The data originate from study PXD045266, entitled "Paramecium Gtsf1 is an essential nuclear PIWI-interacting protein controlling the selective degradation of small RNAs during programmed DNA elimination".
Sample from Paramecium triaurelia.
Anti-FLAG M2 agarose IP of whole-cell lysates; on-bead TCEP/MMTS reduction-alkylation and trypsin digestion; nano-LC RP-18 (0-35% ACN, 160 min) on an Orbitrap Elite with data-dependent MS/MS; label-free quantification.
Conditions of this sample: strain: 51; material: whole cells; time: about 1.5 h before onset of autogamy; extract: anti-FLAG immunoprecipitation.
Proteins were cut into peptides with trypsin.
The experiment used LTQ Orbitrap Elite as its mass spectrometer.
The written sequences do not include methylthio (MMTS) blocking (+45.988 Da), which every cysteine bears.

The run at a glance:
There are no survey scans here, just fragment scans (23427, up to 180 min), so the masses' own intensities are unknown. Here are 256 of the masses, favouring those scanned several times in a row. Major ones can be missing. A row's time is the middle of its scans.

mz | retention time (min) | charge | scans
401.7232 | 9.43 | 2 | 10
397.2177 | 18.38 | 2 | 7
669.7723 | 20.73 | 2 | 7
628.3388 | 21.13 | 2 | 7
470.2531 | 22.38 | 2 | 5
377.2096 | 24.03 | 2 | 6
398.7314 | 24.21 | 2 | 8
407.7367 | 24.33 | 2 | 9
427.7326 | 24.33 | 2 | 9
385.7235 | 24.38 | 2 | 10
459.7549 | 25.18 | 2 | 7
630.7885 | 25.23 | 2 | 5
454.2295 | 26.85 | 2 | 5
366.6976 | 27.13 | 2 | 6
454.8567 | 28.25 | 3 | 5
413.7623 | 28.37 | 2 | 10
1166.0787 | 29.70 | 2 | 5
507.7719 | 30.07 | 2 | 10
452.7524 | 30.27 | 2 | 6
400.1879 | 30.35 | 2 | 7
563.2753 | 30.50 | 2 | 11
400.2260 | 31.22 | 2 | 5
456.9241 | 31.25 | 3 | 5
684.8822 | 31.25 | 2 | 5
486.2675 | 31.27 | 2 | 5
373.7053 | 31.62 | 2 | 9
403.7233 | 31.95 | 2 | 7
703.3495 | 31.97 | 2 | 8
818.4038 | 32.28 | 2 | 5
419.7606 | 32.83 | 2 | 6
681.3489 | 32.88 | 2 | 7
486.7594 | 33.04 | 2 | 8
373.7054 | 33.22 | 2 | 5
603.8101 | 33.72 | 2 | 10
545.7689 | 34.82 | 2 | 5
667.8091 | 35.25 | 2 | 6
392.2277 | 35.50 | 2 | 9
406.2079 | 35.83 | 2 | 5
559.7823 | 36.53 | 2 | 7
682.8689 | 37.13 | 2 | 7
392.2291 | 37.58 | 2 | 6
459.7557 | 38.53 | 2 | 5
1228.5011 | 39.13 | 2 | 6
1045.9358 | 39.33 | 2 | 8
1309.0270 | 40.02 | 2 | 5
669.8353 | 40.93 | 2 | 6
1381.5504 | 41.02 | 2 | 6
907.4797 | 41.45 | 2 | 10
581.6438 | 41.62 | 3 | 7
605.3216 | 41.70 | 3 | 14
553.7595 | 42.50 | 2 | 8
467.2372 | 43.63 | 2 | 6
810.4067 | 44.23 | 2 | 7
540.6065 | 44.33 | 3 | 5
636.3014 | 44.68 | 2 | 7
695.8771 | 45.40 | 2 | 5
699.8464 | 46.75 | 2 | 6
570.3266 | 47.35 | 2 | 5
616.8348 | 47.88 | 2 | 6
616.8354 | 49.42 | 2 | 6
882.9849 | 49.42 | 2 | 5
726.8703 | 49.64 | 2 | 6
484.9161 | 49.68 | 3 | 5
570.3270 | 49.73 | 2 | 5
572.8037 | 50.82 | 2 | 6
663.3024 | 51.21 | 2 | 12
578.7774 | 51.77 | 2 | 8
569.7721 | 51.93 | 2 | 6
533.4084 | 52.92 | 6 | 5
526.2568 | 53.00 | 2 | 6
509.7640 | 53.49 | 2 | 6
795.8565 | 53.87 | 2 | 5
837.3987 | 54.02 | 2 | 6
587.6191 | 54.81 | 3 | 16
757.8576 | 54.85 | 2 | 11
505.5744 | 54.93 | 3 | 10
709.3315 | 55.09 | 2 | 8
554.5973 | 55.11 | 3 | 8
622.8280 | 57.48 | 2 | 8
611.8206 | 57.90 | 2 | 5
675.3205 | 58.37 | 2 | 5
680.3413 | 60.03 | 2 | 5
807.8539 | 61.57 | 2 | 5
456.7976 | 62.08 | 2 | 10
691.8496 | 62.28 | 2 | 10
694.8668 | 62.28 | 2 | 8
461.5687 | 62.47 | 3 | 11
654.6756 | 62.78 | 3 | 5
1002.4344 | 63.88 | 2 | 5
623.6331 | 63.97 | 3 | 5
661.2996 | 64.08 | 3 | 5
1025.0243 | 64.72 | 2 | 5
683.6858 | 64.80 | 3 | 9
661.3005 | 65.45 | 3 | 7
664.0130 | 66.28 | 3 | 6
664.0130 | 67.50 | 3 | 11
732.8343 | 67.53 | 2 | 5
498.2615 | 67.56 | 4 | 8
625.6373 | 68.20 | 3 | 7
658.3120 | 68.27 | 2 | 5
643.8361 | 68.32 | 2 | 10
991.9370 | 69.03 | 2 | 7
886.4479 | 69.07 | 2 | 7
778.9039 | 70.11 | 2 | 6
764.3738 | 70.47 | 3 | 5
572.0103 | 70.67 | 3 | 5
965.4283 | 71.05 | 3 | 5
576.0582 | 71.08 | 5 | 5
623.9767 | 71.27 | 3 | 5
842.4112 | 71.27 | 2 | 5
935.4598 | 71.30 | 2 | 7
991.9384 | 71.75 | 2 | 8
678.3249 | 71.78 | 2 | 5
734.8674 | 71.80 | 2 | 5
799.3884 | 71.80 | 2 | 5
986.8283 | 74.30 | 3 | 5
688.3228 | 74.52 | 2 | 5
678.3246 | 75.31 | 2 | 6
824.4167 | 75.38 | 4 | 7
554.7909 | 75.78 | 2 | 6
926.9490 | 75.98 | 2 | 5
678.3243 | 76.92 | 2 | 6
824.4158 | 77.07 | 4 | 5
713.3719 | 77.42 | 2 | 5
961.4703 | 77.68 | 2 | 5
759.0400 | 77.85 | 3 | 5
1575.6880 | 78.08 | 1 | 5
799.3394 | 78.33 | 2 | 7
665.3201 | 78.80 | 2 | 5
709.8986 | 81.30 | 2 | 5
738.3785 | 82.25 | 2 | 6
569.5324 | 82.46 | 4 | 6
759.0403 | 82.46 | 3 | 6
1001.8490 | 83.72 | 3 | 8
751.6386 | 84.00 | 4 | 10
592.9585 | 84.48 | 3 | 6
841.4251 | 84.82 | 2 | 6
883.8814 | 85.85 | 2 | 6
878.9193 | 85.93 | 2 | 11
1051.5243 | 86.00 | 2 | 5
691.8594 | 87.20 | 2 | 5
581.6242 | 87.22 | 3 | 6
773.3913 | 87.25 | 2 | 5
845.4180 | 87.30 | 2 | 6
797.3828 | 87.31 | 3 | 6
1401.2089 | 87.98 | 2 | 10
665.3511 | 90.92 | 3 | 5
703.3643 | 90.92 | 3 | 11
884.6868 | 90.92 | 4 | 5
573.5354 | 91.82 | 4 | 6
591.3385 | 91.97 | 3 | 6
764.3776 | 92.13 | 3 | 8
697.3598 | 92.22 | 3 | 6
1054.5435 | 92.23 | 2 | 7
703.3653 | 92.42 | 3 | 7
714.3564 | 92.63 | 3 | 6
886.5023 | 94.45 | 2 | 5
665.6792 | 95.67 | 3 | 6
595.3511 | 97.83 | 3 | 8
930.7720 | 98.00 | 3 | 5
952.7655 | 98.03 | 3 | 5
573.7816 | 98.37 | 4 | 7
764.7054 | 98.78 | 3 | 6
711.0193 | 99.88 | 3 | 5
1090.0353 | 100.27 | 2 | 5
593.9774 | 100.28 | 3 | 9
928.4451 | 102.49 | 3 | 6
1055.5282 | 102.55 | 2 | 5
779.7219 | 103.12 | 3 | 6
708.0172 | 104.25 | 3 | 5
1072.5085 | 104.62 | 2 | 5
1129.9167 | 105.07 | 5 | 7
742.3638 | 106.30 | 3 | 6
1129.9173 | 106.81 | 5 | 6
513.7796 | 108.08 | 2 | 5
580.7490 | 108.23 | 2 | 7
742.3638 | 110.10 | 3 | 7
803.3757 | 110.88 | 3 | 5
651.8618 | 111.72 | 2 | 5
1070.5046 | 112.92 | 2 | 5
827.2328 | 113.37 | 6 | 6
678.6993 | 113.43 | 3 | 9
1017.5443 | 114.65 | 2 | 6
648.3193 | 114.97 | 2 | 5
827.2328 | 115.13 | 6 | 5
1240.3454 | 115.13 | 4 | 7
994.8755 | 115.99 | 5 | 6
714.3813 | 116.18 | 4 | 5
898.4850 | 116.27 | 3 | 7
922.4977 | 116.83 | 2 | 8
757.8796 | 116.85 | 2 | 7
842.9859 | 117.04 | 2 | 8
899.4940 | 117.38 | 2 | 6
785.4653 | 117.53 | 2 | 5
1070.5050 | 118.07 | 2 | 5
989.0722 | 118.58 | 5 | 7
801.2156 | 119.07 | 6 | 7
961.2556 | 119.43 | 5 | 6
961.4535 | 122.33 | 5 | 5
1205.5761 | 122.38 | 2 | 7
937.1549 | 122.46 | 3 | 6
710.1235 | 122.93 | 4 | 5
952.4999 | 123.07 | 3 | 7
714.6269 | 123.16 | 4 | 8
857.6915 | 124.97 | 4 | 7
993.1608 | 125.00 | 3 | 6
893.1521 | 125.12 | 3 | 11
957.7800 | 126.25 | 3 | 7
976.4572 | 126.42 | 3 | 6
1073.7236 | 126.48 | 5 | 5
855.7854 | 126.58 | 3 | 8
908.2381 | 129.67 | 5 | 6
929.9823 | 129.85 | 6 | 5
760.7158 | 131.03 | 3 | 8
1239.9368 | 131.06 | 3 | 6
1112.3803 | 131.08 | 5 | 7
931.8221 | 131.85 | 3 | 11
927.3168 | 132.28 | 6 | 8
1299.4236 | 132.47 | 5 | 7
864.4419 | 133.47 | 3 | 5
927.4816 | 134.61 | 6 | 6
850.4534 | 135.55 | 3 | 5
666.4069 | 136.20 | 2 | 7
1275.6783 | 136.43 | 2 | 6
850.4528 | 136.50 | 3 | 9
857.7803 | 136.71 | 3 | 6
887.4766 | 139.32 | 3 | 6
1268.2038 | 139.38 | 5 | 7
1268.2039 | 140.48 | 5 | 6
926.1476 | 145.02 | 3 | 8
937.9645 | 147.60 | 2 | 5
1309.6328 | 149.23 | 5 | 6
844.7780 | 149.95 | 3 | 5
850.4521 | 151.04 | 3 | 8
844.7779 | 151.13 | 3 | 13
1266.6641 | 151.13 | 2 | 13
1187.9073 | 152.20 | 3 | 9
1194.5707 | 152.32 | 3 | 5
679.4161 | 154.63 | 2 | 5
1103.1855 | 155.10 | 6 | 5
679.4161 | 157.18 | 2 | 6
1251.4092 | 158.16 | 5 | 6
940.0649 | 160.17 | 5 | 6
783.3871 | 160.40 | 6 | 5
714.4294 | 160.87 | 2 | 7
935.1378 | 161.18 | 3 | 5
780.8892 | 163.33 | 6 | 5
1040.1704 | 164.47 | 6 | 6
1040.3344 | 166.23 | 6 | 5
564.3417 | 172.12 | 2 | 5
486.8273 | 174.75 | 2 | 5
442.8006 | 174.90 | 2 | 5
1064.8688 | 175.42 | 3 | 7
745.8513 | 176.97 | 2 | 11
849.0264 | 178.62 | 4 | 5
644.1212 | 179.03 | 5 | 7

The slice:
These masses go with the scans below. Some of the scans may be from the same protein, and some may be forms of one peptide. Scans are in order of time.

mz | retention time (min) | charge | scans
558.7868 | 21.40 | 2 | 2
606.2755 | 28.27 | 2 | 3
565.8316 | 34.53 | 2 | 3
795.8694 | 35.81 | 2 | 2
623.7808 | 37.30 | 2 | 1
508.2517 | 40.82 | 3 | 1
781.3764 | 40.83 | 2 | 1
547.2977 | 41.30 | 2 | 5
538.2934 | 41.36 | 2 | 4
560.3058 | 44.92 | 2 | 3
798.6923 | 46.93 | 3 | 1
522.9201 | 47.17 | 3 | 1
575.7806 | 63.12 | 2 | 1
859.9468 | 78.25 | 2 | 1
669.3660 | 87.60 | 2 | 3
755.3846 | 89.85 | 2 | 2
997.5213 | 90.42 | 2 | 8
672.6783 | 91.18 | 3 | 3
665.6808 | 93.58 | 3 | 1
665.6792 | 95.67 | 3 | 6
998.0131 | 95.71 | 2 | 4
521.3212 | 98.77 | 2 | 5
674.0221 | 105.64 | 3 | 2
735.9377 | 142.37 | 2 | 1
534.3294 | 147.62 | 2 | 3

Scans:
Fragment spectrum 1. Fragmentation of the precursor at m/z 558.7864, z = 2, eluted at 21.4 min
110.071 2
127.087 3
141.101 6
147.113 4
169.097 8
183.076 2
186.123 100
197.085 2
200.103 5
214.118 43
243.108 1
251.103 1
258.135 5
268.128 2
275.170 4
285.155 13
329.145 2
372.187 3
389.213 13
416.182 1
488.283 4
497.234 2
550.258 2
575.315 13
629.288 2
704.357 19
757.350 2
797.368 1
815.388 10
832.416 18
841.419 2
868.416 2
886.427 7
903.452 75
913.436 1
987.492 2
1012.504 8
Peak labels: y1 = 147.113, a2 = 186.123, int(AQ) = 200.103, b2 = 214.118, int(NQ) = 243.108, b3-NH3 = 268.128, y2 = 275.170, b3 = 285.155, int(AQE) = 329.145, y3-NH3 = 372.187, y3 = 389.213, y4 = 488.283, y5 = 575.315, b6 = 629.288, y6 = 704.357, y7-NH3 = 815.388, y7 = 832.416, y8-NH3 = 886.427, y8 = 903.452
Match: NVAQESVNQK (prob. 99%)
Protein: Ribosomal protein eL8/eL30/eS12/Gadd45 domain-containing protein (POCTA_138.1.T0570132, A0A8S1VZB6, Paramecium octaurelia)

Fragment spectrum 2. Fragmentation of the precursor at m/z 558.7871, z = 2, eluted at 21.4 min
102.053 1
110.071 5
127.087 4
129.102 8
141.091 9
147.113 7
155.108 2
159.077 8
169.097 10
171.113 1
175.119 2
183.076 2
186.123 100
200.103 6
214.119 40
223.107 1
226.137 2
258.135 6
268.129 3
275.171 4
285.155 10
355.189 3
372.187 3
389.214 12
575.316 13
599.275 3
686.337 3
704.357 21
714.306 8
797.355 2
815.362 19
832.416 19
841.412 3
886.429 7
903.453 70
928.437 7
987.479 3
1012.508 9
The same precursor as scan 1 and at about the same time. Shared peaks include scan 1's b3, y1, y2, y3, y5, y6, y7 and y8.
Peak labels: y1-H2O = 129.102, y1 = 147.113, int(VA) = 171.113, a2 = 186.123, int(AQ) = 200.103, b2 = 214.119, b3-NH3 = 268.129, y2 = 275.171, b3 = 285.155, y3-NH3 = 372.187, y3 = 389.214, y5 = 575.316, y6 = 704.357, y7 = 832.416, y8-NH3 = 886.429, y8 = 903.453
Match: NVAQESVNQK (prob. 99%)
Protein: Ribosomal protein eL8/eL30/eS12/Gadd45 domain-containing protein (POCTA_138.1.T0570132, A0A8S1VZB6, Paramecium octaurelia)

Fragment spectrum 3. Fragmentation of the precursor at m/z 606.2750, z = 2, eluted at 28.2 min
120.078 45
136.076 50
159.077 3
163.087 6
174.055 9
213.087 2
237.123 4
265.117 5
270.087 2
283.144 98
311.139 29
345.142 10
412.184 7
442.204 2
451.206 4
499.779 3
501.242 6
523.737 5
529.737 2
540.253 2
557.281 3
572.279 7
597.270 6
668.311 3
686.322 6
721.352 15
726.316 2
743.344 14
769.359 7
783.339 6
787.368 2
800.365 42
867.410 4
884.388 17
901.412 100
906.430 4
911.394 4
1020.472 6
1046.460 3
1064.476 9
Peak labels: Y immonium = 136.076, int(TG) = 159.077, int(PD) = 213.087, int(YT-CO) = 237.123, int(YT) = 265.117, a2 = 283.144, b2 = 311.139, y3 = 345.142, b3 = 412.184, y9-H2O^2 = 442.204, y9^2 = 451.206, y4 = 501.242, y10-H2O^2 = 523.737, b10^2 = 540.253, y5 = 572.279, precursor-H2O^2 = 597.270, y6-H2O = 668.311, y6 = 686.322, y7-NH3 = 726.316, y7 = 743.344, y8-NH3 = 783.339, y8 = 800.365, b8 = 867.410, y9-NH3 = 884.388, y9 = 901.412, y10-H2O = 1046.460, y10 = 1064.476
Match: FYTGGNARPDN (prob. 99%)
Protein: Uncharacterized protein (POCTA_138.1.T0710179, A0A8S1VPL6, Paramecium octaurelia)

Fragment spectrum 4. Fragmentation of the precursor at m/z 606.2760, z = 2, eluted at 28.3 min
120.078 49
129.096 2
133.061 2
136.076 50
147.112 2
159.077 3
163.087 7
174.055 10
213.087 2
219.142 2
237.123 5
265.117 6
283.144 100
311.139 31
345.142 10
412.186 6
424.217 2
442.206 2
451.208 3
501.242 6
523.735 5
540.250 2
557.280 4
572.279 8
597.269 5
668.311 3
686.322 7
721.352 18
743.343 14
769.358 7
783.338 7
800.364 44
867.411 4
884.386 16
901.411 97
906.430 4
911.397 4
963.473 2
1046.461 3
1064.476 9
Same precursor as scan 3 and at about the same time. The peaks in common include scan 3's y4, y5, y6, y7, y8, y9, y9^2 and y10.
Peak labels: y1 = 133.061, Y immonium = 136.076, int(TG) = 159.077, int(PD) = 213.087, int(YT-CO) = 237.123, int(YT) = 265.117, a2 = 283.144, b2 = 311.139, y3 = 345.142, b3 = 412.186, y9-H2O^2 = 442.206, y9^2 = 451.208, y4 = 501.242, y10-H2O^2 = 523.735, b10^2 = 540.250, y5 = 572.279, precursor-H2O^2 = 597.269, y6-H2O = 668.311, y6 = 686.322, y7 = 743.343, y8-NH3 = 783.338, y8 = 800.364, b8 = 867.411, y9-NH3 = 884.386, y9 = 901.411, y10-H2O = 1046.461, y10 = 1064.476
Match: FYTGGNARPDN (prob. 99%)
Protein: Uncharacterized protein (POCTA_138.1.T0710179, A0A8S1VPL6, Paramecium octaurelia)

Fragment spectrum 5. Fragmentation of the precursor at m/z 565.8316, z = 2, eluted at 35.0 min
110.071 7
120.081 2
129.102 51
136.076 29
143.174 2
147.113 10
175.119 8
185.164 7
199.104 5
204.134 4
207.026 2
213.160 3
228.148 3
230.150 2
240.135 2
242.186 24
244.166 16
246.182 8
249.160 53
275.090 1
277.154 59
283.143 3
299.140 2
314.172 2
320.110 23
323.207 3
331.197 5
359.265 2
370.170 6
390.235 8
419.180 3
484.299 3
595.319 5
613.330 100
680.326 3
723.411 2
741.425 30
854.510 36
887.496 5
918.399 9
Peak labels: no ion series assigned
Match: unknown

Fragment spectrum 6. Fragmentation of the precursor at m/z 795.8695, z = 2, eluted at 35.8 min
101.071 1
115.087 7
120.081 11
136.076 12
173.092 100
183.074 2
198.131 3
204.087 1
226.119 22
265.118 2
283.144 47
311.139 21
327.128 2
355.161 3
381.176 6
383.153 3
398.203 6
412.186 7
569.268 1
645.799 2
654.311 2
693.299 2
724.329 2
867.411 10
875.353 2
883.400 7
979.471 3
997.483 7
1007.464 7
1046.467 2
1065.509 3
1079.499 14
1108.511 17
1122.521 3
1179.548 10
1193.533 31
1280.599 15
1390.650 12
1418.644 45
Compared with scan 4, the neutral mass is about 379.19 Da heavier. Shared peaks include that scan's b2, b3 and b8. Shifted by that mass: that scan's y3 to 724.329 (y7 here), y6 to 1065.509 (y10 here), y7 to 1122.521 (y11 here), y8 to 1179.548 (y12 here), y9 to 1280.599 (y13 here).
Peak labels: Q immonium = 101.071, F immonium = 120.081, Y immonium = 136.076, y2 = 173.092, int(PQ) = 226.119, int(YT) = 265.118, a2 = 283.144, b2 = 311.139, int(PDN) = 327.128, y4-NH3 = 381.176, y4 = 398.203, b3 = 412.186, b12^2 = 645.799, b7-H2O = 693.299, y7 = 724.329, b8 = 867.411, y10 = 1065.509, b10 = 1079.499, y11 = 1122.521, y12 = 1179.548, b11 = 1193.533, y13 = 1280.599, a13 = 1390.650, b13 = 1418.644
Match: FYTGGNARPDNPQPG (prob. 99%)
Protein: Uncharacterized protein (POCTA_138.1.T0710179, A0A8S1VPL6, Paramecium octaurelia)

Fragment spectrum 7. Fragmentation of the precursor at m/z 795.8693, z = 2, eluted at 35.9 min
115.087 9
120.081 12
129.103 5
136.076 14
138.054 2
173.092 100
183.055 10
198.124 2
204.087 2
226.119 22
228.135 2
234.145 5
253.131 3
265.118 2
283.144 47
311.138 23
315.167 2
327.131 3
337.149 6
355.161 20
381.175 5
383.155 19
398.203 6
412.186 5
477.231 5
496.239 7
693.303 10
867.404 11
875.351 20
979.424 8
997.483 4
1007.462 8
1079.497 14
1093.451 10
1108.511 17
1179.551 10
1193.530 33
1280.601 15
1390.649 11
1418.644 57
Same precursor as scan 6 and at about the same time. Recurring here: that scan's b8, b10, b11, b13, y2, y4, y12 and y13.
Peak labels: F immonium = 120.081, Y immonium = 136.076, y2 = 173.092, int(PQ-CO) = 198.124, int(PQ) = 226.119, int(YT) = 265.118, a2 = 283.144, b2 = 311.138, int(PDN) = 327.131, y4-NH3 = 381.175, y4 = 398.203, b3 = 412.186, b7-H2O = 693.303, b8 = 867.404, b10 = 1079.497, y12 = 1179.551, b11 = 1193.530, y13 = 1280.601, a13 = 1390.649, b13 = 1418.644
Match: FYTGGNARPDNPQPG (prob. 90%)
Protein: Uncharacterized protein (POCTA_138.1.T0710179, A0A8S1VPL6, Paramecium octaurelia)

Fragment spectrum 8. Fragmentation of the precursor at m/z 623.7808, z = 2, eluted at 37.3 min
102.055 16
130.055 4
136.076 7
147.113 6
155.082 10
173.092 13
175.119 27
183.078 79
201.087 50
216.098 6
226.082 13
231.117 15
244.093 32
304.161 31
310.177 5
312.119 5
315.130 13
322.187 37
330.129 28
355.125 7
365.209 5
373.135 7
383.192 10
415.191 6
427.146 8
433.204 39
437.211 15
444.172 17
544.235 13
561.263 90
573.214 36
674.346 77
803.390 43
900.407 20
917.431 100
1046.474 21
Peak labels: a1 = 102.055, a2 = 173.092, y1 = 175.119, b2-H2O = 183.078, b2 = 201.087, int(EN-CO) = 216.098, int(EN-H2O) = 226.082, int(EN) = 244.093, y2 = 304.161, b3-H2O = 312.119, int(AEN) = 315.130, b3 = 330.129, int(ENE-H2O) = 355.125, int(ENE) = 373.135, y3-H2O = 415.191, b4-NH3 = 427.146, y3 = 433.204, b4 = 444.172, y4-NH3 = 544.235, y4 = 561.263, b5 = 573.214, y5 = 674.346, y6 = 803.390, y7-NH3 = 900.407, y7 = 917.431, y8 = 1046.474
Match: (+42.01)-SAENEIQEER (prob. 99%)
Protein: Uncharacterized protein (POCTA_138.1.T0700183, A0A8S1VNC4, Paramecium octaurelia)

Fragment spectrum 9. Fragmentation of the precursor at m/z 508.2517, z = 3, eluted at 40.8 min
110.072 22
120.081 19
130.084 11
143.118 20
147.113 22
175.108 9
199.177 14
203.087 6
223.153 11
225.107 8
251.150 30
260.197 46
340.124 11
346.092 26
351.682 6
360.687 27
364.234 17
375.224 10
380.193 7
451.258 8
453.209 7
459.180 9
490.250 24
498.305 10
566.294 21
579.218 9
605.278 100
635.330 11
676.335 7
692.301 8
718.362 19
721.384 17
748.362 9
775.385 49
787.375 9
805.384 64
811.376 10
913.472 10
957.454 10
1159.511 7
Peak labels: H immonium = 110.072, y1 = 147.113, int(IH) = 251.150, y2 = 260.197, int(HSD) = 340.124, b3 = 364.234, y3 = 375.224, int(IHSD) = 453.209, y4 = 490.250, b5 = 566.294, y5 = 605.278, y6 = 718.362, b7 = 748.362, y7 = 775.385, b8-H2O = 787.375, b8 = 805.384, y9 = 957.454, y11 = 1159.511
Match: IIHSDQ(-17.03)AGLDDDIK (prob. 70%)
Protein: Uncharacterized protein (POCTA_138.1.T0710179, A0A8S1VPL6, Paramecium octaurelia), if the peptide is right

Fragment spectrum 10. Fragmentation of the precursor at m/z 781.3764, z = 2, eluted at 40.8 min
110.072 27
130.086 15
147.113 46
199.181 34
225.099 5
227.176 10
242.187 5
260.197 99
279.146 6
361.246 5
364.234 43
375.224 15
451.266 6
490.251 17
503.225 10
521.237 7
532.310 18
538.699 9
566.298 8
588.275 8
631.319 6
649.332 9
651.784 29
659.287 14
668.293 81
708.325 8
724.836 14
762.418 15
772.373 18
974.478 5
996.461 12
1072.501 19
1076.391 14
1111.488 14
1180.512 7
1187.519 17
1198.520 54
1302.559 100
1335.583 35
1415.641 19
Peak labels: H immonium = 110.072, y1-NH3 = 130.086, y1 = 147.113, a2 = 199.181, int(HS) = 225.099, b2 = 227.176, y2-H2O = 242.187, y2 = 260.197, b3 = 364.234, y3 = 375.224, b4 = 451.266, y4 = 490.251, b5 = 566.298, b12^2 = 651.784, y12-H2O^2 = 659.287, y12^2 = 668.293, b13^2 = 708.325, y13^2 = 724.836, precursor-H2O^2 = 772.373, y9 = 996.461, b10 = 1072.501, y10 = 1111.488, y11-H2O = 1180.512, y11 = 1198.520, b12 = 1302.559, y12 = 1335.583, b13 = 1415.641
Match: IIHSDQAGLDDDIK, carrying a sodium ion in place of a proton (+21.982 Da) at an undetermined site (prob. 90%)
Protein: Uncharacterized protein (POCTA_138.1.T0710179, A0A8S1VPL6, Paramecium octaurelia)

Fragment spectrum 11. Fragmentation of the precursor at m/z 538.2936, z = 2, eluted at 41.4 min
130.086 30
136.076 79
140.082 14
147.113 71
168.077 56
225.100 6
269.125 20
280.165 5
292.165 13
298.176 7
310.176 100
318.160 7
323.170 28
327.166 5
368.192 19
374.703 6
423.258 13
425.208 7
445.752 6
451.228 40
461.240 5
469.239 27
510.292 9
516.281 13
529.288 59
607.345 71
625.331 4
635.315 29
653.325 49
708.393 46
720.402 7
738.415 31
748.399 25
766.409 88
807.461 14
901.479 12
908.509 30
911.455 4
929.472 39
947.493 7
Peak labels: y1-NH3 = 130.086, Y immonium = 136.076, y1 = 147.113, b2-H2O = 168.077, b3 = 269.125, int(VTP-H2O) = 280.165, y2-H2O = 292.165, int(VTP) = 298.176, y2 = 310.176, b4 = 368.192, y3 = 423.258, y8^2 = 445.752, b5-H2O = 451.228, int(PSLY) = 461.240, b5 = 469.239, y4 = 510.292, precursor-H2O^2 = 529.288, y5 = 607.345, a7 = 625.331, b7-H2O = 635.315, b7 = 653.325, y6 = 708.393, a8 = 738.415, b8-H2O = 748.399, b8 = 766.409, y7 = 807.461, a9 = 901.479, b9-H2O = 911.455, b9 = 929.472
Match: QGT(-18.01)VTPSLYK (prob. 55%)
Protein: Uncharacterized protein (POCTA_138.1.T0710179, A0A8S1VPL6, Paramecium octaurelia), if the peptide is right

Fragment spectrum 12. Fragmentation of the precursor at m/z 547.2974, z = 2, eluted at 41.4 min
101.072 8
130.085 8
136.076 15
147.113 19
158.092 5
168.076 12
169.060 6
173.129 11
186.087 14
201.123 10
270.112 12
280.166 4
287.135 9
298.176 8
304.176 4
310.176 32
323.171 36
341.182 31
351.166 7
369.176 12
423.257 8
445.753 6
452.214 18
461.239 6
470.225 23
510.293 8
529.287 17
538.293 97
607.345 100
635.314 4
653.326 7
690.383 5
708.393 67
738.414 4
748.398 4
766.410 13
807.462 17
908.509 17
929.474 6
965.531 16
Peak labels: a1 = 101.072, y1-NH3 = 130.085, Y immonium = 136.076, y1 = 147.113, a2 = 158.092, b2-H2O = 168.076, b2-NH3 = 169.060, int(TV-CO) = 173.129, b2 = 186.087, int(TV) = 201.123, b3-NH3 = 270.112, int(VTP-H2O) = 280.166, b3 = 287.135, int(VTP) = 298.176, y5^2 = 304.176, y2 = 310.176, b4-NH3 = 369.176, y3 = 423.257, y8-H2O^2 = 445.753, int(PSLY) = 461.239, b5-NH3 = 470.225, y4 = 510.293, precursor-H2O^2 = 538.293, y5 = 607.345, b7-H2O = 653.326, y6-H2O = 690.383, y6 = 708.393, b8-H2O = 766.410, y7 = 807.462, y8 = 908.509, b9-H2O = 929.474, y9 = 965.531
Match: QGTVTPSLYK (prob. 99%)
Protein: Uncharacterized protein (POCTA_138.1.T0710179, A0A8S1VPL6, Paramecium octaurelia)

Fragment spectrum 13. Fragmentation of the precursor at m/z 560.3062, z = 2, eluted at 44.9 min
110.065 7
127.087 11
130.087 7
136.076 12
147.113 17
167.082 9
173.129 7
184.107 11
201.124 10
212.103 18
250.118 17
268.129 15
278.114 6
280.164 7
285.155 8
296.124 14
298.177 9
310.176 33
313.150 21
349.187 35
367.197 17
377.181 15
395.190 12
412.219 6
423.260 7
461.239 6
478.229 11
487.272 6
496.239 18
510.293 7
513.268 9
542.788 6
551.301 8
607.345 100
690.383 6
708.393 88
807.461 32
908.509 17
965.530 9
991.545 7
Relative to scan 12, this peptide measures about 26.02 Da heavier. Recurring here: that scan's y2, y3, y4, y5, y6, y7, y8 and y9. Shifted by that mass: scan 12's b2 to 212.103, b3 to 313.150.
Peak labels: a1 = 127.087, y1-NH3 = 130.087, Y immonium = 136.076, y1 = 147.113, int(TV-CO) = 173.129, a2 = 184.107, int(TV) = 201.124, b2 = 212.103, int(VTP-H2O) = 280.164, a3 = 285.155, b3-NH3 = 296.124, int(VTP) = 298.177, y2 = 310.176, b3 = 313.150, b4-NH3 = 395.190, b4 = 412.219, y3 = 423.260, int(PSLY) = 461.239, b5-NH3 = 496.239, y4 = 510.293, b5 = 513.268, precursor-H2O^2 = 551.301, y5 = 607.345, y6-H2O = 690.383, y6 = 708.393, y7 = 807.461, y8 = 908.509, y9 = 965.530
Match: (+26.02)-QGTVTPSLYK (prob. 90%)
Protein: Uncharacterized protein (POCTA_138.1.T0710179, A0A8S1VPL6, Paramecium octaurelia)

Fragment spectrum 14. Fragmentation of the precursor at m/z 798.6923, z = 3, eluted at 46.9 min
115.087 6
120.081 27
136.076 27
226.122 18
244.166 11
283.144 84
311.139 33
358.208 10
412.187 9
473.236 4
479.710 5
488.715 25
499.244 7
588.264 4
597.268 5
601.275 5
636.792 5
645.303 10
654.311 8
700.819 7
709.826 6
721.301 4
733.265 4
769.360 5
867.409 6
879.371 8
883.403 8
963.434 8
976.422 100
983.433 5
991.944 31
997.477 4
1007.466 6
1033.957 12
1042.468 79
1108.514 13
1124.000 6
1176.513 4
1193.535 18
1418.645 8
Compared with scan 6, the neutral mass is about 803.33 Da heavier. Shared peaks include that scan's b2, b3, b8, b11 and b13. Moved by the same mass: that scan's y2 to 976.422 (y9 here).
Peak labels: F immonium = 120.081, Y immonium = 136.076, y2 = 244.166, a2 = 283.144, b2 = 311.139, y3 = 358.208, b3 = 412.187, y4 = 473.236, y9-H2O^2 = 479.710, y9^2 = 488.715, b11-H2O^2 = 588.264, b11^2 = 597.268, y11^2 = 601.275, b12-H2O^2 = 636.792, b13-H2O^2 = 700.819, b13^2 = 709.826, y6 = 721.301, b8 = 867.409, y8 = 879.371, y18^2 = 963.434, y9 = 976.422, y19-NH3^2 = 983.433, y19^2 = 991.944, y20-NH3^2 = 1033.957, y20^2 = 1042.468, y21^2 = 1124.000, b11-NH3 = 1176.513, b11 = 1193.535, b13 = 1418.645
Match: FYTGGNARPDNPQPGTCVDNPK (prob. 99%)
Protein: Uncharacterized protein (POCTA_138.1.T0710179, A0A8S1VPL6, Paramecium octaurelia)

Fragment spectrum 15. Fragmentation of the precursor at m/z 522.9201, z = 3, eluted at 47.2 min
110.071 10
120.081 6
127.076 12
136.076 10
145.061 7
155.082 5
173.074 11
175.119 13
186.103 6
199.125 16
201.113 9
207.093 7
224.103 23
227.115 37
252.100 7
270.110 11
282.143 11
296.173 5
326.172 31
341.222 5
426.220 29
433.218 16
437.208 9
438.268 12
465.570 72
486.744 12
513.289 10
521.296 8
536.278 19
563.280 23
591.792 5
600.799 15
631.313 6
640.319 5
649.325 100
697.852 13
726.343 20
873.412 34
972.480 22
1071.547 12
Peak labels: H immonium = 110.071, F immonium = 120.081, Y immonium = 136.076, a2 = 145.061, int(GP) = 155.082, y1 = 175.119, b3-H2O = 252.100, b3 = 270.110, y5^2 = 282.143, int(PEV) = 326.172, y4 = 426.220, y11^3 = 433.218, y7^2 = 437.208, y12^3 = 465.570, y8^2 = 486.744, y9^2 = 536.278, y5 = 563.280, y10-H2O^2 = 591.792, y10^2 = 600.799, y11-H2O^2 = 640.319, y11^2 = 649.325, y12^2 = 697.852, y6 = 726.343, y7 = 873.412, y8 = 972.480, y9 = 1071.547
Match: DGPPEVVFYHGGHR (prob. 99%)
Protein: Uncharacterized protein (POCTA_138.1.T0700183, A0A8S1VNC4, Paramecium octaurelia)

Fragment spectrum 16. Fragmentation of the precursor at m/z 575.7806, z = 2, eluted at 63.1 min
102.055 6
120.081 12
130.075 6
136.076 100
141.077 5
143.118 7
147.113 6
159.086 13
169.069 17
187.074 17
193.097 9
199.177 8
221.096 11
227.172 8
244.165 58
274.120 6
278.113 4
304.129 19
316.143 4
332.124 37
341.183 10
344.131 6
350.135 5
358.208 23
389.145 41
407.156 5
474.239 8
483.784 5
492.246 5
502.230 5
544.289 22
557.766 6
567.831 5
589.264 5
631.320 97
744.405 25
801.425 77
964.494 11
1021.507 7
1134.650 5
Peak labels: a1 = 102.055, Y immonium = 136.076, y1 = 147.113, b2 = 187.074, y2 = 244.165, int(SW) = 274.120, int(GYG) = 278.113, b3-H2O = 332.124, y3-NH3 = 341.183, b3 = 350.135, y3 = 358.208, b4-H2O = 389.145, b4 = 407.156, y8-NH3^2 = 474.239, b5-H2O = 502.230, y4 = 544.289, b6-H2O = 589.264, y5 = 631.320, y6 = 744.405, y7 = 801.425, y8 = 964.494, y9 = 1021.507
Match: EGYGLSWNPK (prob. 99%)
Protein: Uncharacterized protein (POCTA_138.1.T0700183, A0A8S1VNC4, Paramecium octaurelia)

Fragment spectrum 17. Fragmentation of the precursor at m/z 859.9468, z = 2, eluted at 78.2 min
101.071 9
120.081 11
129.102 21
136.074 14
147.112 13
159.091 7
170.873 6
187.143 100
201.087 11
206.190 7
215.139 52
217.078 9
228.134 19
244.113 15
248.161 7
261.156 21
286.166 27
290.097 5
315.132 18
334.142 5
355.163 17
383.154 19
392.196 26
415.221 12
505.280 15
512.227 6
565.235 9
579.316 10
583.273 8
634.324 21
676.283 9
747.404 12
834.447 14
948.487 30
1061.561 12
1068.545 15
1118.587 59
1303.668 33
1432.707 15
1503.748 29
Peak labels: y1-H2O = 129.102, y1 = 147.112, a2 = 187.143, int(AE) = 201.087, b2 = 215.139, int(LN) = 228.134, y2 = 261.156, int(AEN) = 315.132, y3 = 392.196, b4 = 415.221, y4 = 505.280, b6-NH3 = 583.273, y5 = 634.324, y6 = 747.404, y7 = 834.447, y8 = 948.487, y9 = 1061.561, y10 = 1118.587, y12 = 1303.668, y13 = 1432.707, y14 = 1503.748
Match: TIAENAGLNSIEIMNK via the M+1 peak (prob. 99%)
Protein: T-complex protein 1 subunit eta (POCTA_138.1.T0360152, A0A8S1U8H5, Paramecium octaurelia)

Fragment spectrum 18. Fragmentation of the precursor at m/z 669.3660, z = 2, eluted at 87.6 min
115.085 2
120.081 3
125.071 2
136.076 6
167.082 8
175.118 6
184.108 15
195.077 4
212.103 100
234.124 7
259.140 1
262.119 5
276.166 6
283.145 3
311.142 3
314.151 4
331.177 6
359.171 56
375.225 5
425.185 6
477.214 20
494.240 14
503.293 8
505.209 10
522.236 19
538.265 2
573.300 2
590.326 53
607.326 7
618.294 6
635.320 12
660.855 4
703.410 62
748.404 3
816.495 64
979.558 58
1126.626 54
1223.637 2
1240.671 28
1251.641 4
Peak labels: F immonium = 120.081, Y immonium = 136.076, y1 = 175.118, a2 = 184.108, b2-NH3 = 195.077, b2 = 212.103, int(NF-CO) = 234.124, y2-NH3 = 259.140, int(NF) = 262.119, y2 = 276.166, int(FY-CO) = 283.145, int(FY) = 311.142, a3 = 331.177, b3 = 359.171, int(NFY) = 425.185, a4 = 494.240, y4 = 503.293, b4-NH3 = 505.209, b4 = 522.236, int(NFYL) = 538.265, y5-NH3 = 573.300, y5 = 590.326, a5 = 607.326, b5-NH3 = 618.294, b5 = 635.320, precursor-NH3^2 = 660.855, y6 = 703.410, b6 = 748.404, y7 = 816.495, y8 = 979.558, y9 = 1126.626, y10-NH3 = 1223.637, y10 = 1240.671
Match: PNFYLISQVTR (prob. 99%)
Protein: Uncharacterized protein (POCTA_138.1.T0710179, A0A8S1VPL6, Paramecium octaurelia)

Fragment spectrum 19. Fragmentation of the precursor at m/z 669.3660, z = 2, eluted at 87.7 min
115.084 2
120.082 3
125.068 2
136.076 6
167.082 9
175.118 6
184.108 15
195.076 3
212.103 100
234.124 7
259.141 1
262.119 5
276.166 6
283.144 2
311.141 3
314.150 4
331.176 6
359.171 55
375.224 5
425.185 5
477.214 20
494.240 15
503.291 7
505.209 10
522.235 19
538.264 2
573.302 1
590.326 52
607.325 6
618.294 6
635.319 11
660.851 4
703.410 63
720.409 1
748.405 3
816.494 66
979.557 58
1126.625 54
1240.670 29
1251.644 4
The same precursor as scan 18 and at about the same time. Shared peaks include that scan's y2, y4, y5, y6, y7, y8, y9 and y10.
Peak labels: F immonium = 120.082, Y immonium = 136.076, y1 = 175.118, a2 = 184.108, b2-NH3 = 195.076, b2 = 212.103, int(NF-CO) = 234.124, y2-NH3 = 259.141, int(NF) = 262.119, y2 = 276.166, int(FY-CO) = 283.144, int(FY) = 311.141, a3 = 331.176, b3 = 359.171, int(NFY) = 425.185, a4 = 494.240, y4 = 503.291, b4-NH3 = 505.209, b4 = 522.235, int(NFYL) = 538.264, y5-NH3 = 573.302, y5 = 590.326, a5 = 607.325, b5-NH3 = 618.294, b5 = 635.319, precursor-NH3^2 = 660.851, y6 = 703.410, a6 = 720.409, b6 = 748.405, y7 = 816.494, y8 = 979.557, y9 = 1126.625, y10 = 1240.670
Match: PNFYLISQVTR (prob. 99%)
Protein: Uncharacterized protein (POCTA_138.1.T0710179, A0A8S1VPL6, Paramecium octaurelia)

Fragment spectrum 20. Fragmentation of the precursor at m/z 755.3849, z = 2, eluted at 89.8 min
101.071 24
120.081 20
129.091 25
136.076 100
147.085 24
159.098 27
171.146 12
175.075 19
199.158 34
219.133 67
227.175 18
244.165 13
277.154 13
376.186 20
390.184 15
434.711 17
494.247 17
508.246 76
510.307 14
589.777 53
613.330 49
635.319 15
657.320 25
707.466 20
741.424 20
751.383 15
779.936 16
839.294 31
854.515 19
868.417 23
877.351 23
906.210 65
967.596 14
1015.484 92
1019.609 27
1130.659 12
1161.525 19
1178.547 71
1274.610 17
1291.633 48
Peak labels: Q immonium = 101.071, F immonium = 120.081, Y immonium = 136.076, y2 = 219.133, int(LI) = 227.175, int(YL) = 277.154, int(PNFYL) = 635.319, b6 = 657.320, b8 = 868.417, b9 = 1015.484, b10-NH3 = 1161.525, b10 = 1178.547, b11-NH3 = 1274.610, b11 = 1291.633
Match: VVEQSNPNFYLIS (prob. 85%)
Protein: Uncharacterized protein (POCTA_138.1.T0710179, A0A8S1VPL6, Paramecium octaurelia)

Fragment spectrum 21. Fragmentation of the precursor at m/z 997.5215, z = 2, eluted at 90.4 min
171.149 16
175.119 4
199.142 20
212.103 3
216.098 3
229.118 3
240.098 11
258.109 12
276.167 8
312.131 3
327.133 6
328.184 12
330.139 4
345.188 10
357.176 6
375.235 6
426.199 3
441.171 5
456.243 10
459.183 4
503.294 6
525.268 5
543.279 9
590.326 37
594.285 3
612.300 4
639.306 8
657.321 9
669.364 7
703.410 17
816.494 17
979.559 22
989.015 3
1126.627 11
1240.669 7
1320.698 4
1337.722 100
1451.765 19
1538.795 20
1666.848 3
Relative to scan 18, this peptide measures about 656.31 Da heavier. Recurring here: that scan's y2, y4, y5, y6, y7, y8, y9 and y10.
Peak labels: a2 = 171.149, y1 = 175.119, b2 = 199.142, int(NP) = 212.103, int(QS) = 216.098, int(VE) = 229.118, int(EQ-H2O) = 240.098, int(EQ) = 258.109, y2 = 276.167, int(QSN-H2O) = 312.131, b3 = 328.184, int(QSN) = 330.139, int(VEQ) = 357.176, y3 = 375.235, b4 = 456.243, int(EQSN) = 459.183, y4 = 503.294, b5-H2O = 525.268, b5 = 543.279, y5 = 590.326, b6-H2O = 639.306, b6 = 657.321, y11^2 = 669.364, y6 = 703.410, y7 = 816.494, y8 = 979.559, precursor-NH3^2 = 989.015, y9 = 1126.627, y10 = 1240.669, y11-NH3 = 1320.698, y11 = 1337.722, y12 = 1451.765, y13 = 1538.795, y14 = 1666.848
Match: VVEQSNPNFYLISQVTR (prob. 99%)
Protein: Uncharacterized protein (POCTA_138.1.T0710179, A0A8S1VPL6, Paramecium octaurelia)

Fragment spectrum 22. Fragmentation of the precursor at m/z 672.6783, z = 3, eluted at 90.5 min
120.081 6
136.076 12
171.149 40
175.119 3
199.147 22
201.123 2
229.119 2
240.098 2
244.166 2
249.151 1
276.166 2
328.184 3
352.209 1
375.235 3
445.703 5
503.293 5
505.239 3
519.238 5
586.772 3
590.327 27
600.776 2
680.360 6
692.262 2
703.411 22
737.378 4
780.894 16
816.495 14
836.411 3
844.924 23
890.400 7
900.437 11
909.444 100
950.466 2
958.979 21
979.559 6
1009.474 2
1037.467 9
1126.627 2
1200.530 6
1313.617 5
Peak labels: no ion series assigned
Match: no peptide assigned

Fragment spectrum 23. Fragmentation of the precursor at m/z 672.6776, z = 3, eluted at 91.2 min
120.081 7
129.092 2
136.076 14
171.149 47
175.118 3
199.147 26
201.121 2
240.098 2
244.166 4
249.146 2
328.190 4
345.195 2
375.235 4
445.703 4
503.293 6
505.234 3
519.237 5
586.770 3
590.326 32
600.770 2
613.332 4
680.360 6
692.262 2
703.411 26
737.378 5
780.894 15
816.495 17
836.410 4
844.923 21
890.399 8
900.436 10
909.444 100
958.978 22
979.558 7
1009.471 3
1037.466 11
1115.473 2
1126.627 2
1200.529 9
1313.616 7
Peak labels: no ion series assigned
Match: unassigned

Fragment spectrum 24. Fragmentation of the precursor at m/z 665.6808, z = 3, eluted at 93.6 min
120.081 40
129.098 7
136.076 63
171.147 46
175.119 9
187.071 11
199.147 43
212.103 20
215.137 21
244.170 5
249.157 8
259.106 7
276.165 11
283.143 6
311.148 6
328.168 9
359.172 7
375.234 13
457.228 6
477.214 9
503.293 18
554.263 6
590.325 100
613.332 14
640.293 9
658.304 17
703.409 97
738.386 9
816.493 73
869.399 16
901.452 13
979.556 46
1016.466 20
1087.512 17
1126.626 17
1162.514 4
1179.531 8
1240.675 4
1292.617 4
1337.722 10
Against scan 21, the neutral mass is about 0.99 Da heavier. Shared peaks include scan 21's y4, y5, y6, y7, y8, y9, y10 and y11. Shifted by that mass: that scan's b4 to 457.228, b6 to 658.304.
Peak labels: F immonium = 120.081, Y immonium = 136.076, a2 = 171.147, y1 = 175.119, b2 = 199.147, int(NP) = 212.103, y2 = 276.165, int(PNF) = 359.172, y3 = 375.234, b4 = 457.228, y4 = 503.293, y5 = 590.325, b6-H2O = 640.293, b6 = 658.304, y6 = 703.409, y7 = 816.493, b8 = 869.399, y8 = 979.556, b9 = 1016.466, y9 = 1126.626, b10-NH3 = 1162.514, b10 = 1179.531, y10 = 1240.675, b11 = 1292.617, y11 = 1337.722
Match: VVEQ(+0.98)SNPNFYLISQVTR (prob. 65%); alternatively VVEQSN(+0.98)PNFYLISQVTR (prob. 30%)
Protein: Uncharacterized protein (POCTA_138.1.T0710179, A0A8S1VPL6, Paramecium octaurelia)

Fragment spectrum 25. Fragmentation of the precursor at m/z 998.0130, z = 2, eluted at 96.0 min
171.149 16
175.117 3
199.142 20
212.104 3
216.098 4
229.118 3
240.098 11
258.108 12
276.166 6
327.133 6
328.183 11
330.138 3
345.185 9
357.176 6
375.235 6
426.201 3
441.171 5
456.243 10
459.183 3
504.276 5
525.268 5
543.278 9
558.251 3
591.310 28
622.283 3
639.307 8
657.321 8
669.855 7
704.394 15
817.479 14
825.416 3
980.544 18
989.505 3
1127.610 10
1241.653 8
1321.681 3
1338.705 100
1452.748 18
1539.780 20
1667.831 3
Relative to scan 21, this peptide measures about 0.98 Da heavier. Recurring here: scan 21's b2, b3, b4, b5, b6, y1, y2 and y3. Moved by the same mass: scan 21's y4 to 504.276, y5 to 591.310, y6 to 704.394, y7 to 817.479, y8 to 980.544.
Peak labels: a2 = 171.149, y1 = 175.117, b2 = 199.142, int(NP) = 212.104, int(QS) = 216.098, int(VE) = 229.118, int(EQ-H2O) = 240.098, int(EQ) = 258.108, y2 = 276.166, b3 = 328.183, int(QSN) = 330.138, int(VEQ) = 357.176, y3 = 375.235, b4 = 456.243, int(EQSN) = 459.183, y4 = 504.276, b5-H2O = 525.268, b5 = 543.278, y5 = 591.310, b6-H2O = 639.307, b6 = 657.321, y11^2 = 669.855, y6 = 704.394, y7 = 817.479, y14-H2O^2 = 825.416, y8 = 980.544, precursor-NH3^2 = 989.505, y9 = 1127.610, y10 = 1241.653, y11-NH3 = 1321.681, y11 = 1338.705, y12 = 1452.748, y13 = 1539.780, y14 = 1667.831
Match: VVEQSNPNFYLISQ(+0.98)VTR (prob. 99%)
Protein: Uncharacterized protein (POCTA_138.1.T0710179, A0A8S1VPL6, Paramecium octaurelia)

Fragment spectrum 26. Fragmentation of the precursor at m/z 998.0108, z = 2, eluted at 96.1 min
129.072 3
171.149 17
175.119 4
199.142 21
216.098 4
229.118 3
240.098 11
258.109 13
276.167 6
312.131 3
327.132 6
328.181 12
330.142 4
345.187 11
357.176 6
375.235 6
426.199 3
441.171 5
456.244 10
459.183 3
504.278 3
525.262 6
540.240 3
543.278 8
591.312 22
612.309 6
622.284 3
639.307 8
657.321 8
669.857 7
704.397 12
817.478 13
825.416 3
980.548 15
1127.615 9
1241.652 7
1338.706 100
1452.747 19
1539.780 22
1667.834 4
The same precursor as scan 25 and at about the same time. Shared peaks include that scan's y8, y9, y10, y11, y11^2, y12, y13 and y14.
Peak labels: a2 = 171.149, y1 = 175.119, b2 = 199.142, int(QS) = 216.098, int(VE) = 229.118, int(EQ-H2O) = 240.098, int(EQ) = 258.109, y2 = 276.167, int(QSN-H2O) = 312.131, int(QSN) = 330.142, int(VEQ) = 357.176, y3 = 375.235, b4 = 456.244, int(EQSN) = 459.183, y4 = 504.278, b5-H2O = 525.262, b5 = 543.278, y5 = 591.312, b6-H2O = 639.307, b6 = 657.321, y11^2 = 669.857, y6 = 704.397, y7 = 817.478, y14-H2O^2 = 825.416, y8 = 980.548, y9 = 1127.615, y10 = 1241.652, y11 = 1338.706, y12 = 1452.747, y13 = 1539.780, y14 = 1667.834
Match: VVEQSNPNFYLISQ(+0.98)VTR (prob. 99%)
Protein: Uncharacterized protein (POCTA_138.1.T0710179, A0A8S1VPL6, Paramecium octaurelia)

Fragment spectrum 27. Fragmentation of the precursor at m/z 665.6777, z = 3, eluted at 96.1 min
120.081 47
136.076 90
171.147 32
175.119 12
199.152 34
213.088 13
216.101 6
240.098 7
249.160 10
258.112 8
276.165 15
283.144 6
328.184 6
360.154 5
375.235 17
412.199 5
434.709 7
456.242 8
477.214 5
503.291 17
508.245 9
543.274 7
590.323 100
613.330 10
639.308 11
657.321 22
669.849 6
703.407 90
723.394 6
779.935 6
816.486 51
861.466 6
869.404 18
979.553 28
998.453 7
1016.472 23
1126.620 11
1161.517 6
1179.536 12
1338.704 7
Same neutral mass as scan 25, at another charge and at about the same time. A modification may sit on another residue here, which would move the fragments between the two sites. Recurring here: scan 25's b4, b5, b6, y1, y2, y3, y11 and y11^2.
Peak labels: F immonium = 120.081, Y immonium = 136.076, a2 = 171.147, y1 = 175.119, y2 = 276.165, b3 = 328.184, int(PN(+0.98)F) = 360.154, y3 = 375.235, b4 = 456.242, y4 = 503.291, b5 = 543.274, y5 = 590.323, b6-H2O = 639.308, b6 = 657.321, y11^2 = 669.849, y6 = 703.407, y7 = 816.486, b8 = 869.404, y8 = 979.553, b9-H2O = 998.453, b9 = 1016.472, y9 = 1126.620, b10-H2O = 1161.517, b10 = 1179.536, y11 = 1338.704
Match: VVEQSNPN(+0.98)FYLISQVTR (prob. 98%)
Protein: Uncharacterized protein (POCTA_138.1.T0710179, A0A8S1VPL6, Paramecium octaurelia)

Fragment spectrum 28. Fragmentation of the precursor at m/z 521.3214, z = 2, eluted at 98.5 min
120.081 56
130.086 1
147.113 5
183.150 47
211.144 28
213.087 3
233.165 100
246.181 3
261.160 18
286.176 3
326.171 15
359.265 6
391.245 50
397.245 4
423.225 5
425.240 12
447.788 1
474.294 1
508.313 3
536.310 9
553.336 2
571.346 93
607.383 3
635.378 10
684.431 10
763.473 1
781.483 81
Peak labels: F immonium = 120.081, y1-NH3 = 130.086, y1 = 147.113, int(LP-CO) = 183.150, int(LP) = 211.144, int(PD) = 213.087, a2 = 233.165, y2 = 246.181, b2 = 261.160, y5^2 = 286.176, int(LPD) = 326.171, y3 = 359.265, y7^2 = 391.245, int(PLPD) = 423.225, int(PDLV) = 425.240, y8^2 = 447.788, y4 = 474.294, int(PLPDL) = 536.310, y5-H2O = 553.336, y5 = 571.346, int(PLPDLV) = 635.378, y6 = 684.431, y7-H2O = 763.473, y7 = 781.483
Match: FLPLPDLVK (prob. 99%)
Protein: Uncharacterized protein (POCTA_138.1.T0710179, A0A8S1VPL6, Paramecium octaurelia)

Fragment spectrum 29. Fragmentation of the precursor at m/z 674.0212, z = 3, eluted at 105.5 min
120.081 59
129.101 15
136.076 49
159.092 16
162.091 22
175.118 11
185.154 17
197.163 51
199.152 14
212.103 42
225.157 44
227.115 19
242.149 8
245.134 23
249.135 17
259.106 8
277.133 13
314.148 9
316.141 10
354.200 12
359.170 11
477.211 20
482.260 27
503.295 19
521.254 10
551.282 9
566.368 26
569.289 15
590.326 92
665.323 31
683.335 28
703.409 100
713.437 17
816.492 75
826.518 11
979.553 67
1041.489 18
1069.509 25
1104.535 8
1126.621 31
Compared with scan 21, the neutral mass is about 26.01 Da heavier. Shared peaks include that scan's y1, y4, y5, y6, y7, y8 and y9. Shifted by that mass: scan 21's b2 to 225.157, b3 to 354.200, b4 to 482.260, b5 to 569.289, b6 to 683.335.
Peak labels: F immonium = 120.081, Y immonium = 136.076, y1 = 175.118, a2 = 197.163, int(NP) = 212.103, b2 = 225.157, b3 = 354.200, int(PNF) = 359.170, b4 = 482.260, y4 = 503.295, b5-H2O = 551.282, b5 = 569.289, y5 = 590.326, b6-H2O = 665.323, b6 = 683.335, y6 = 703.409, y7 = 816.492, y8 = 979.553, b9 = 1041.489, y9 = 1126.621
Match: (+26.02)-VVEQSNPNFYLISQVTR (prob. 85%)
Protein: Uncharacterized protein (POCTA_138.1.T0710179, A0A8S1VPL6, Paramecium octaurelia)

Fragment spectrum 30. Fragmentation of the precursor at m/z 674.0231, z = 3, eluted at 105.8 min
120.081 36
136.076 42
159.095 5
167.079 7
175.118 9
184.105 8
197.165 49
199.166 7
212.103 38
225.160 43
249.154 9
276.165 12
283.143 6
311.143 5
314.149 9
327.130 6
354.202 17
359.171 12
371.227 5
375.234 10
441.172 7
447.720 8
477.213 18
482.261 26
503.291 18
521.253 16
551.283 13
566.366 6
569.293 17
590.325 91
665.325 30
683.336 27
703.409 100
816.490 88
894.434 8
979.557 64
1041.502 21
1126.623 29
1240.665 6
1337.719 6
The same precursor as scan 29 and at about the same time. Shared peaks include that scan's b9, y1, y4, y5, y6, y7, y8 and y9.
Peak labels: F immonium = 120.081, Y immonium = 136.076, y1 = 175.118, a2 = 197.165, int(NP) = 212.103, b2 = 225.160, y2 = 276.165, b3 = 354.202, int(PNF) = 359.171, y3 = 375.234, b4 = 482.261, y4 = 503.291, b5-H2O = 551.283, b5 = 569.293, y5 = 590.325, b6-H2O = 665.325, b6 = 683.336, y6 = 703.409, y7 = 816.490, b8 = 894.434, y8 = 979.557, b9 = 1041.502, y9 = 1126.623, y10 = 1240.665, y11 = 1337.719
Match: (+26.02)-VVEQSNPNFYLISQVTR (prob. 85%)
Protein: Uncharacterized protein (POCTA_138.1.T0710179, A0A8S1VPL6, Paramecium octaurelia)

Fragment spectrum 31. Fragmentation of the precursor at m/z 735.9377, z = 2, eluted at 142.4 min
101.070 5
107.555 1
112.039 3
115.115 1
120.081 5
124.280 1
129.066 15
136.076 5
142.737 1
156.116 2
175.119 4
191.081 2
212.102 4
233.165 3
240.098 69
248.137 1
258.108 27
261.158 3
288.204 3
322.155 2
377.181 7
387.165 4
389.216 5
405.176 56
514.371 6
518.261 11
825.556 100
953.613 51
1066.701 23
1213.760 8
Peak labels: Q immonium = 101.070, F immonium = 120.081, y1 = 175.119, int(FL-CO) = 233.165, b2-H2O = 240.098, b2 = 258.108, int(FL) = 261.158, y2 = 288.204, a3 = 377.181, b3-H2O = 387.165, int(QFL) = 389.216, b3 = 405.176, y4 = 514.371, b4 = 518.261, y7 = 825.556, y8 = 953.613, y9 = 1066.701, y10 = 1213.760
Match: (+42.01)-SQFLQPTILLLR (prob. 99%)
Protein: T-complex protein 1 subunit eta (POCTA_138.1.T0360152, A0A8S1U8H5, Paramecium octaurelia)

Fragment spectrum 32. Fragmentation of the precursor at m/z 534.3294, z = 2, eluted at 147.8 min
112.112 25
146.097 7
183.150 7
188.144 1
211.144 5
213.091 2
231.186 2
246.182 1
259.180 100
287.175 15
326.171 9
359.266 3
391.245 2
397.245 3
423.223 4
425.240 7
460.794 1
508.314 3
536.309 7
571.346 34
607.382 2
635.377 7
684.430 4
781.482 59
Relative to scan 28, this peptide measures about 26.02 Da heavier. Shared peaks include scan 28's y2, y3, y5, y6, y7 and y7^2. Moved by the same mass: scan 28's b2 to 287.175.
Peak labels: a1 = 146.097, int(LP-CO) = 183.150, int(LP) = 211.144, y2 = 246.182, a2 = 259.180, b2 = 287.175, int(LPD) = 326.171, y3 = 359.266, y7^2 = 391.245, int(PLPD) = 423.223, int(PDLV) = 425.240, int(PLPDL) = 536.309, y5 = 571.346, int(PLPDLV) = 635.377, y6 = 684.430, y7 = 781.482
Match: (+26.02)-FLPLPDLVK (prob. 55%)
Protein: Uncharacterized protein (POCTA_138.1.T0710179, A0A8S1VPL6, Paramecium octaurelia), if the peptide is right

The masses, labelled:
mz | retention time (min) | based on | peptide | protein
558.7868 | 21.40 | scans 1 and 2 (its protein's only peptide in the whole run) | NVAQESVNQK | Ribosomal protein eL8/eL30/eS12/Gadd45 domain-containing protein (A0A8S1VZB6) (rests on one peptide)
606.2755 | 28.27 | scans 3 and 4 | FYTGGNARPDN | Uncharacterized protein (A0A8S1VPL6)
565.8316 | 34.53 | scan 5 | unknown | -
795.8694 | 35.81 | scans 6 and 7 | FYTGGNARPDNPQPG | Uncharacterized protein (A0A8S1VPL6)
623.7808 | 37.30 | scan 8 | (+42.01)-SAENEIQEER | Uncharacterized protein (A0A8S1VNC4)
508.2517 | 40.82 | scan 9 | IIHSDQ(-17.03)AGLDDDIK (uncertain) | Uncharacterized protein (A0A8S1VPL6), if the peptide is right
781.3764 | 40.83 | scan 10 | IIHSDQAGLDDDIK + a sodium ion in place of a proton (+21.982 Da) (site open) | Uncharacterized protein (A0A8S1VPL6)
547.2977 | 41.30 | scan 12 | QGTVTPSLYK | Uncharacterized protein (A0A8S1VPL6)
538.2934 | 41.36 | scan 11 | QGT(-18.01)VTPSLYK (uncertain) | Uncharacterized protein (A0A8S1VPL6), if the peptide is right
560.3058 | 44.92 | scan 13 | (+26.02)-QGTVTPSLYK | Uncharacterized protein (A0A8S1VPL6)
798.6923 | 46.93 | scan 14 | FYTGGNARPDNPQPGTCVDNPK | Uncharacterized protein (A0A8S1VPL6)
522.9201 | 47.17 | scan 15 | DGPPEVVFYHGGHR | Uncharacterized protein (A0A8S1VNC4)
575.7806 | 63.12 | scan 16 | EGYGLSWNPK | Uncharacterized protein (A0A8S1VNC4)
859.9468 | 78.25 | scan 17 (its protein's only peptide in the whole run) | TIAENAGLNSIEIMNK via the M+1 peak | T-complex protein 1 subunit eta (A0A8S1U8H5) (rests on one peptide)
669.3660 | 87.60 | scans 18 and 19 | PNFYLISQVTR | Uncharacterized protein (A0A8S1VPL6)
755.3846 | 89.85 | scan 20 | VVEQSNPNFYLIS | Uncharacterized protein (A0A8S1VPL6)
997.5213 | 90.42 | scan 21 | VVEQSNPNFYLISQVTR | Uncharacterized protein (A0A8S1VPL6)
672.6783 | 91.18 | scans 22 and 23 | unknown | -
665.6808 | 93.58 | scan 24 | VVEQ(+0.98)SNPNFYLISQVTR (site uncertain) | Uncharacterized protein (A0A8S1VPL6)
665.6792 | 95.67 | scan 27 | VVEQSNPN(+0.98)FYLISQVTR | Uncharacterized protein (A0A8S1VPL6)
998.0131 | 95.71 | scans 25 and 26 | VVEQSNPNFYLISQ(+0.98)VTR | Uncharacterized protein (A0A8S1VPL6)
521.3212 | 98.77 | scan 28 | FLPLPDLVK | Uncharacterized protein (A0A8S1VPL6)
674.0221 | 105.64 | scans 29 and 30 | (+26.02)-VVEQSNPNFYLISQVTR | Uncharacterized protein (A0A8S1VPL6)
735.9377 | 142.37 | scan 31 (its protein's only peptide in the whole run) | (+42.01)-SQFLQPTILLLR | T-complex protein 1 subunit eta (A0A8S1U8H5) (rests on one peptide)
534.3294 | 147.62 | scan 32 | (+26.02)-FLPLPDLVK (uncertain) | Uncharacterized protein (A0A8S1VPL6), if the peptide is right

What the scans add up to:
- Scans 3, 4, 6, 7, 10, 12, 13, 14, 18, 19, 20, 21, 24, 25, 26, 27, 28, 29 and 30: 9 peptides of Uncharacterized protein (POCTA_138.1.T0710179, A0A8S1VPL6, Paramecium octaurelia). These scans cover residues 652-714 and 759-767 of its 774 residues. Scans 9, 11 and 32 may belong here too.
- Scans 8, 15 and 16: 3 peptides of Uncharacterized protein (POCTA_138.1.T0700183, A0A8S1VNC4, Paramecium octaurelia). These scans cover residues 2-11, 161-170 and 334-347 of its 393 residues.
- Scans 17 and 31: 2 peptides of T-complex protein 1 subunit eta (POCTA_138.1.T0360152, A0A8S1U8H5, Paramecium octaurelia). These scans cover residues 2-13 and 451-466 of its 553 residues.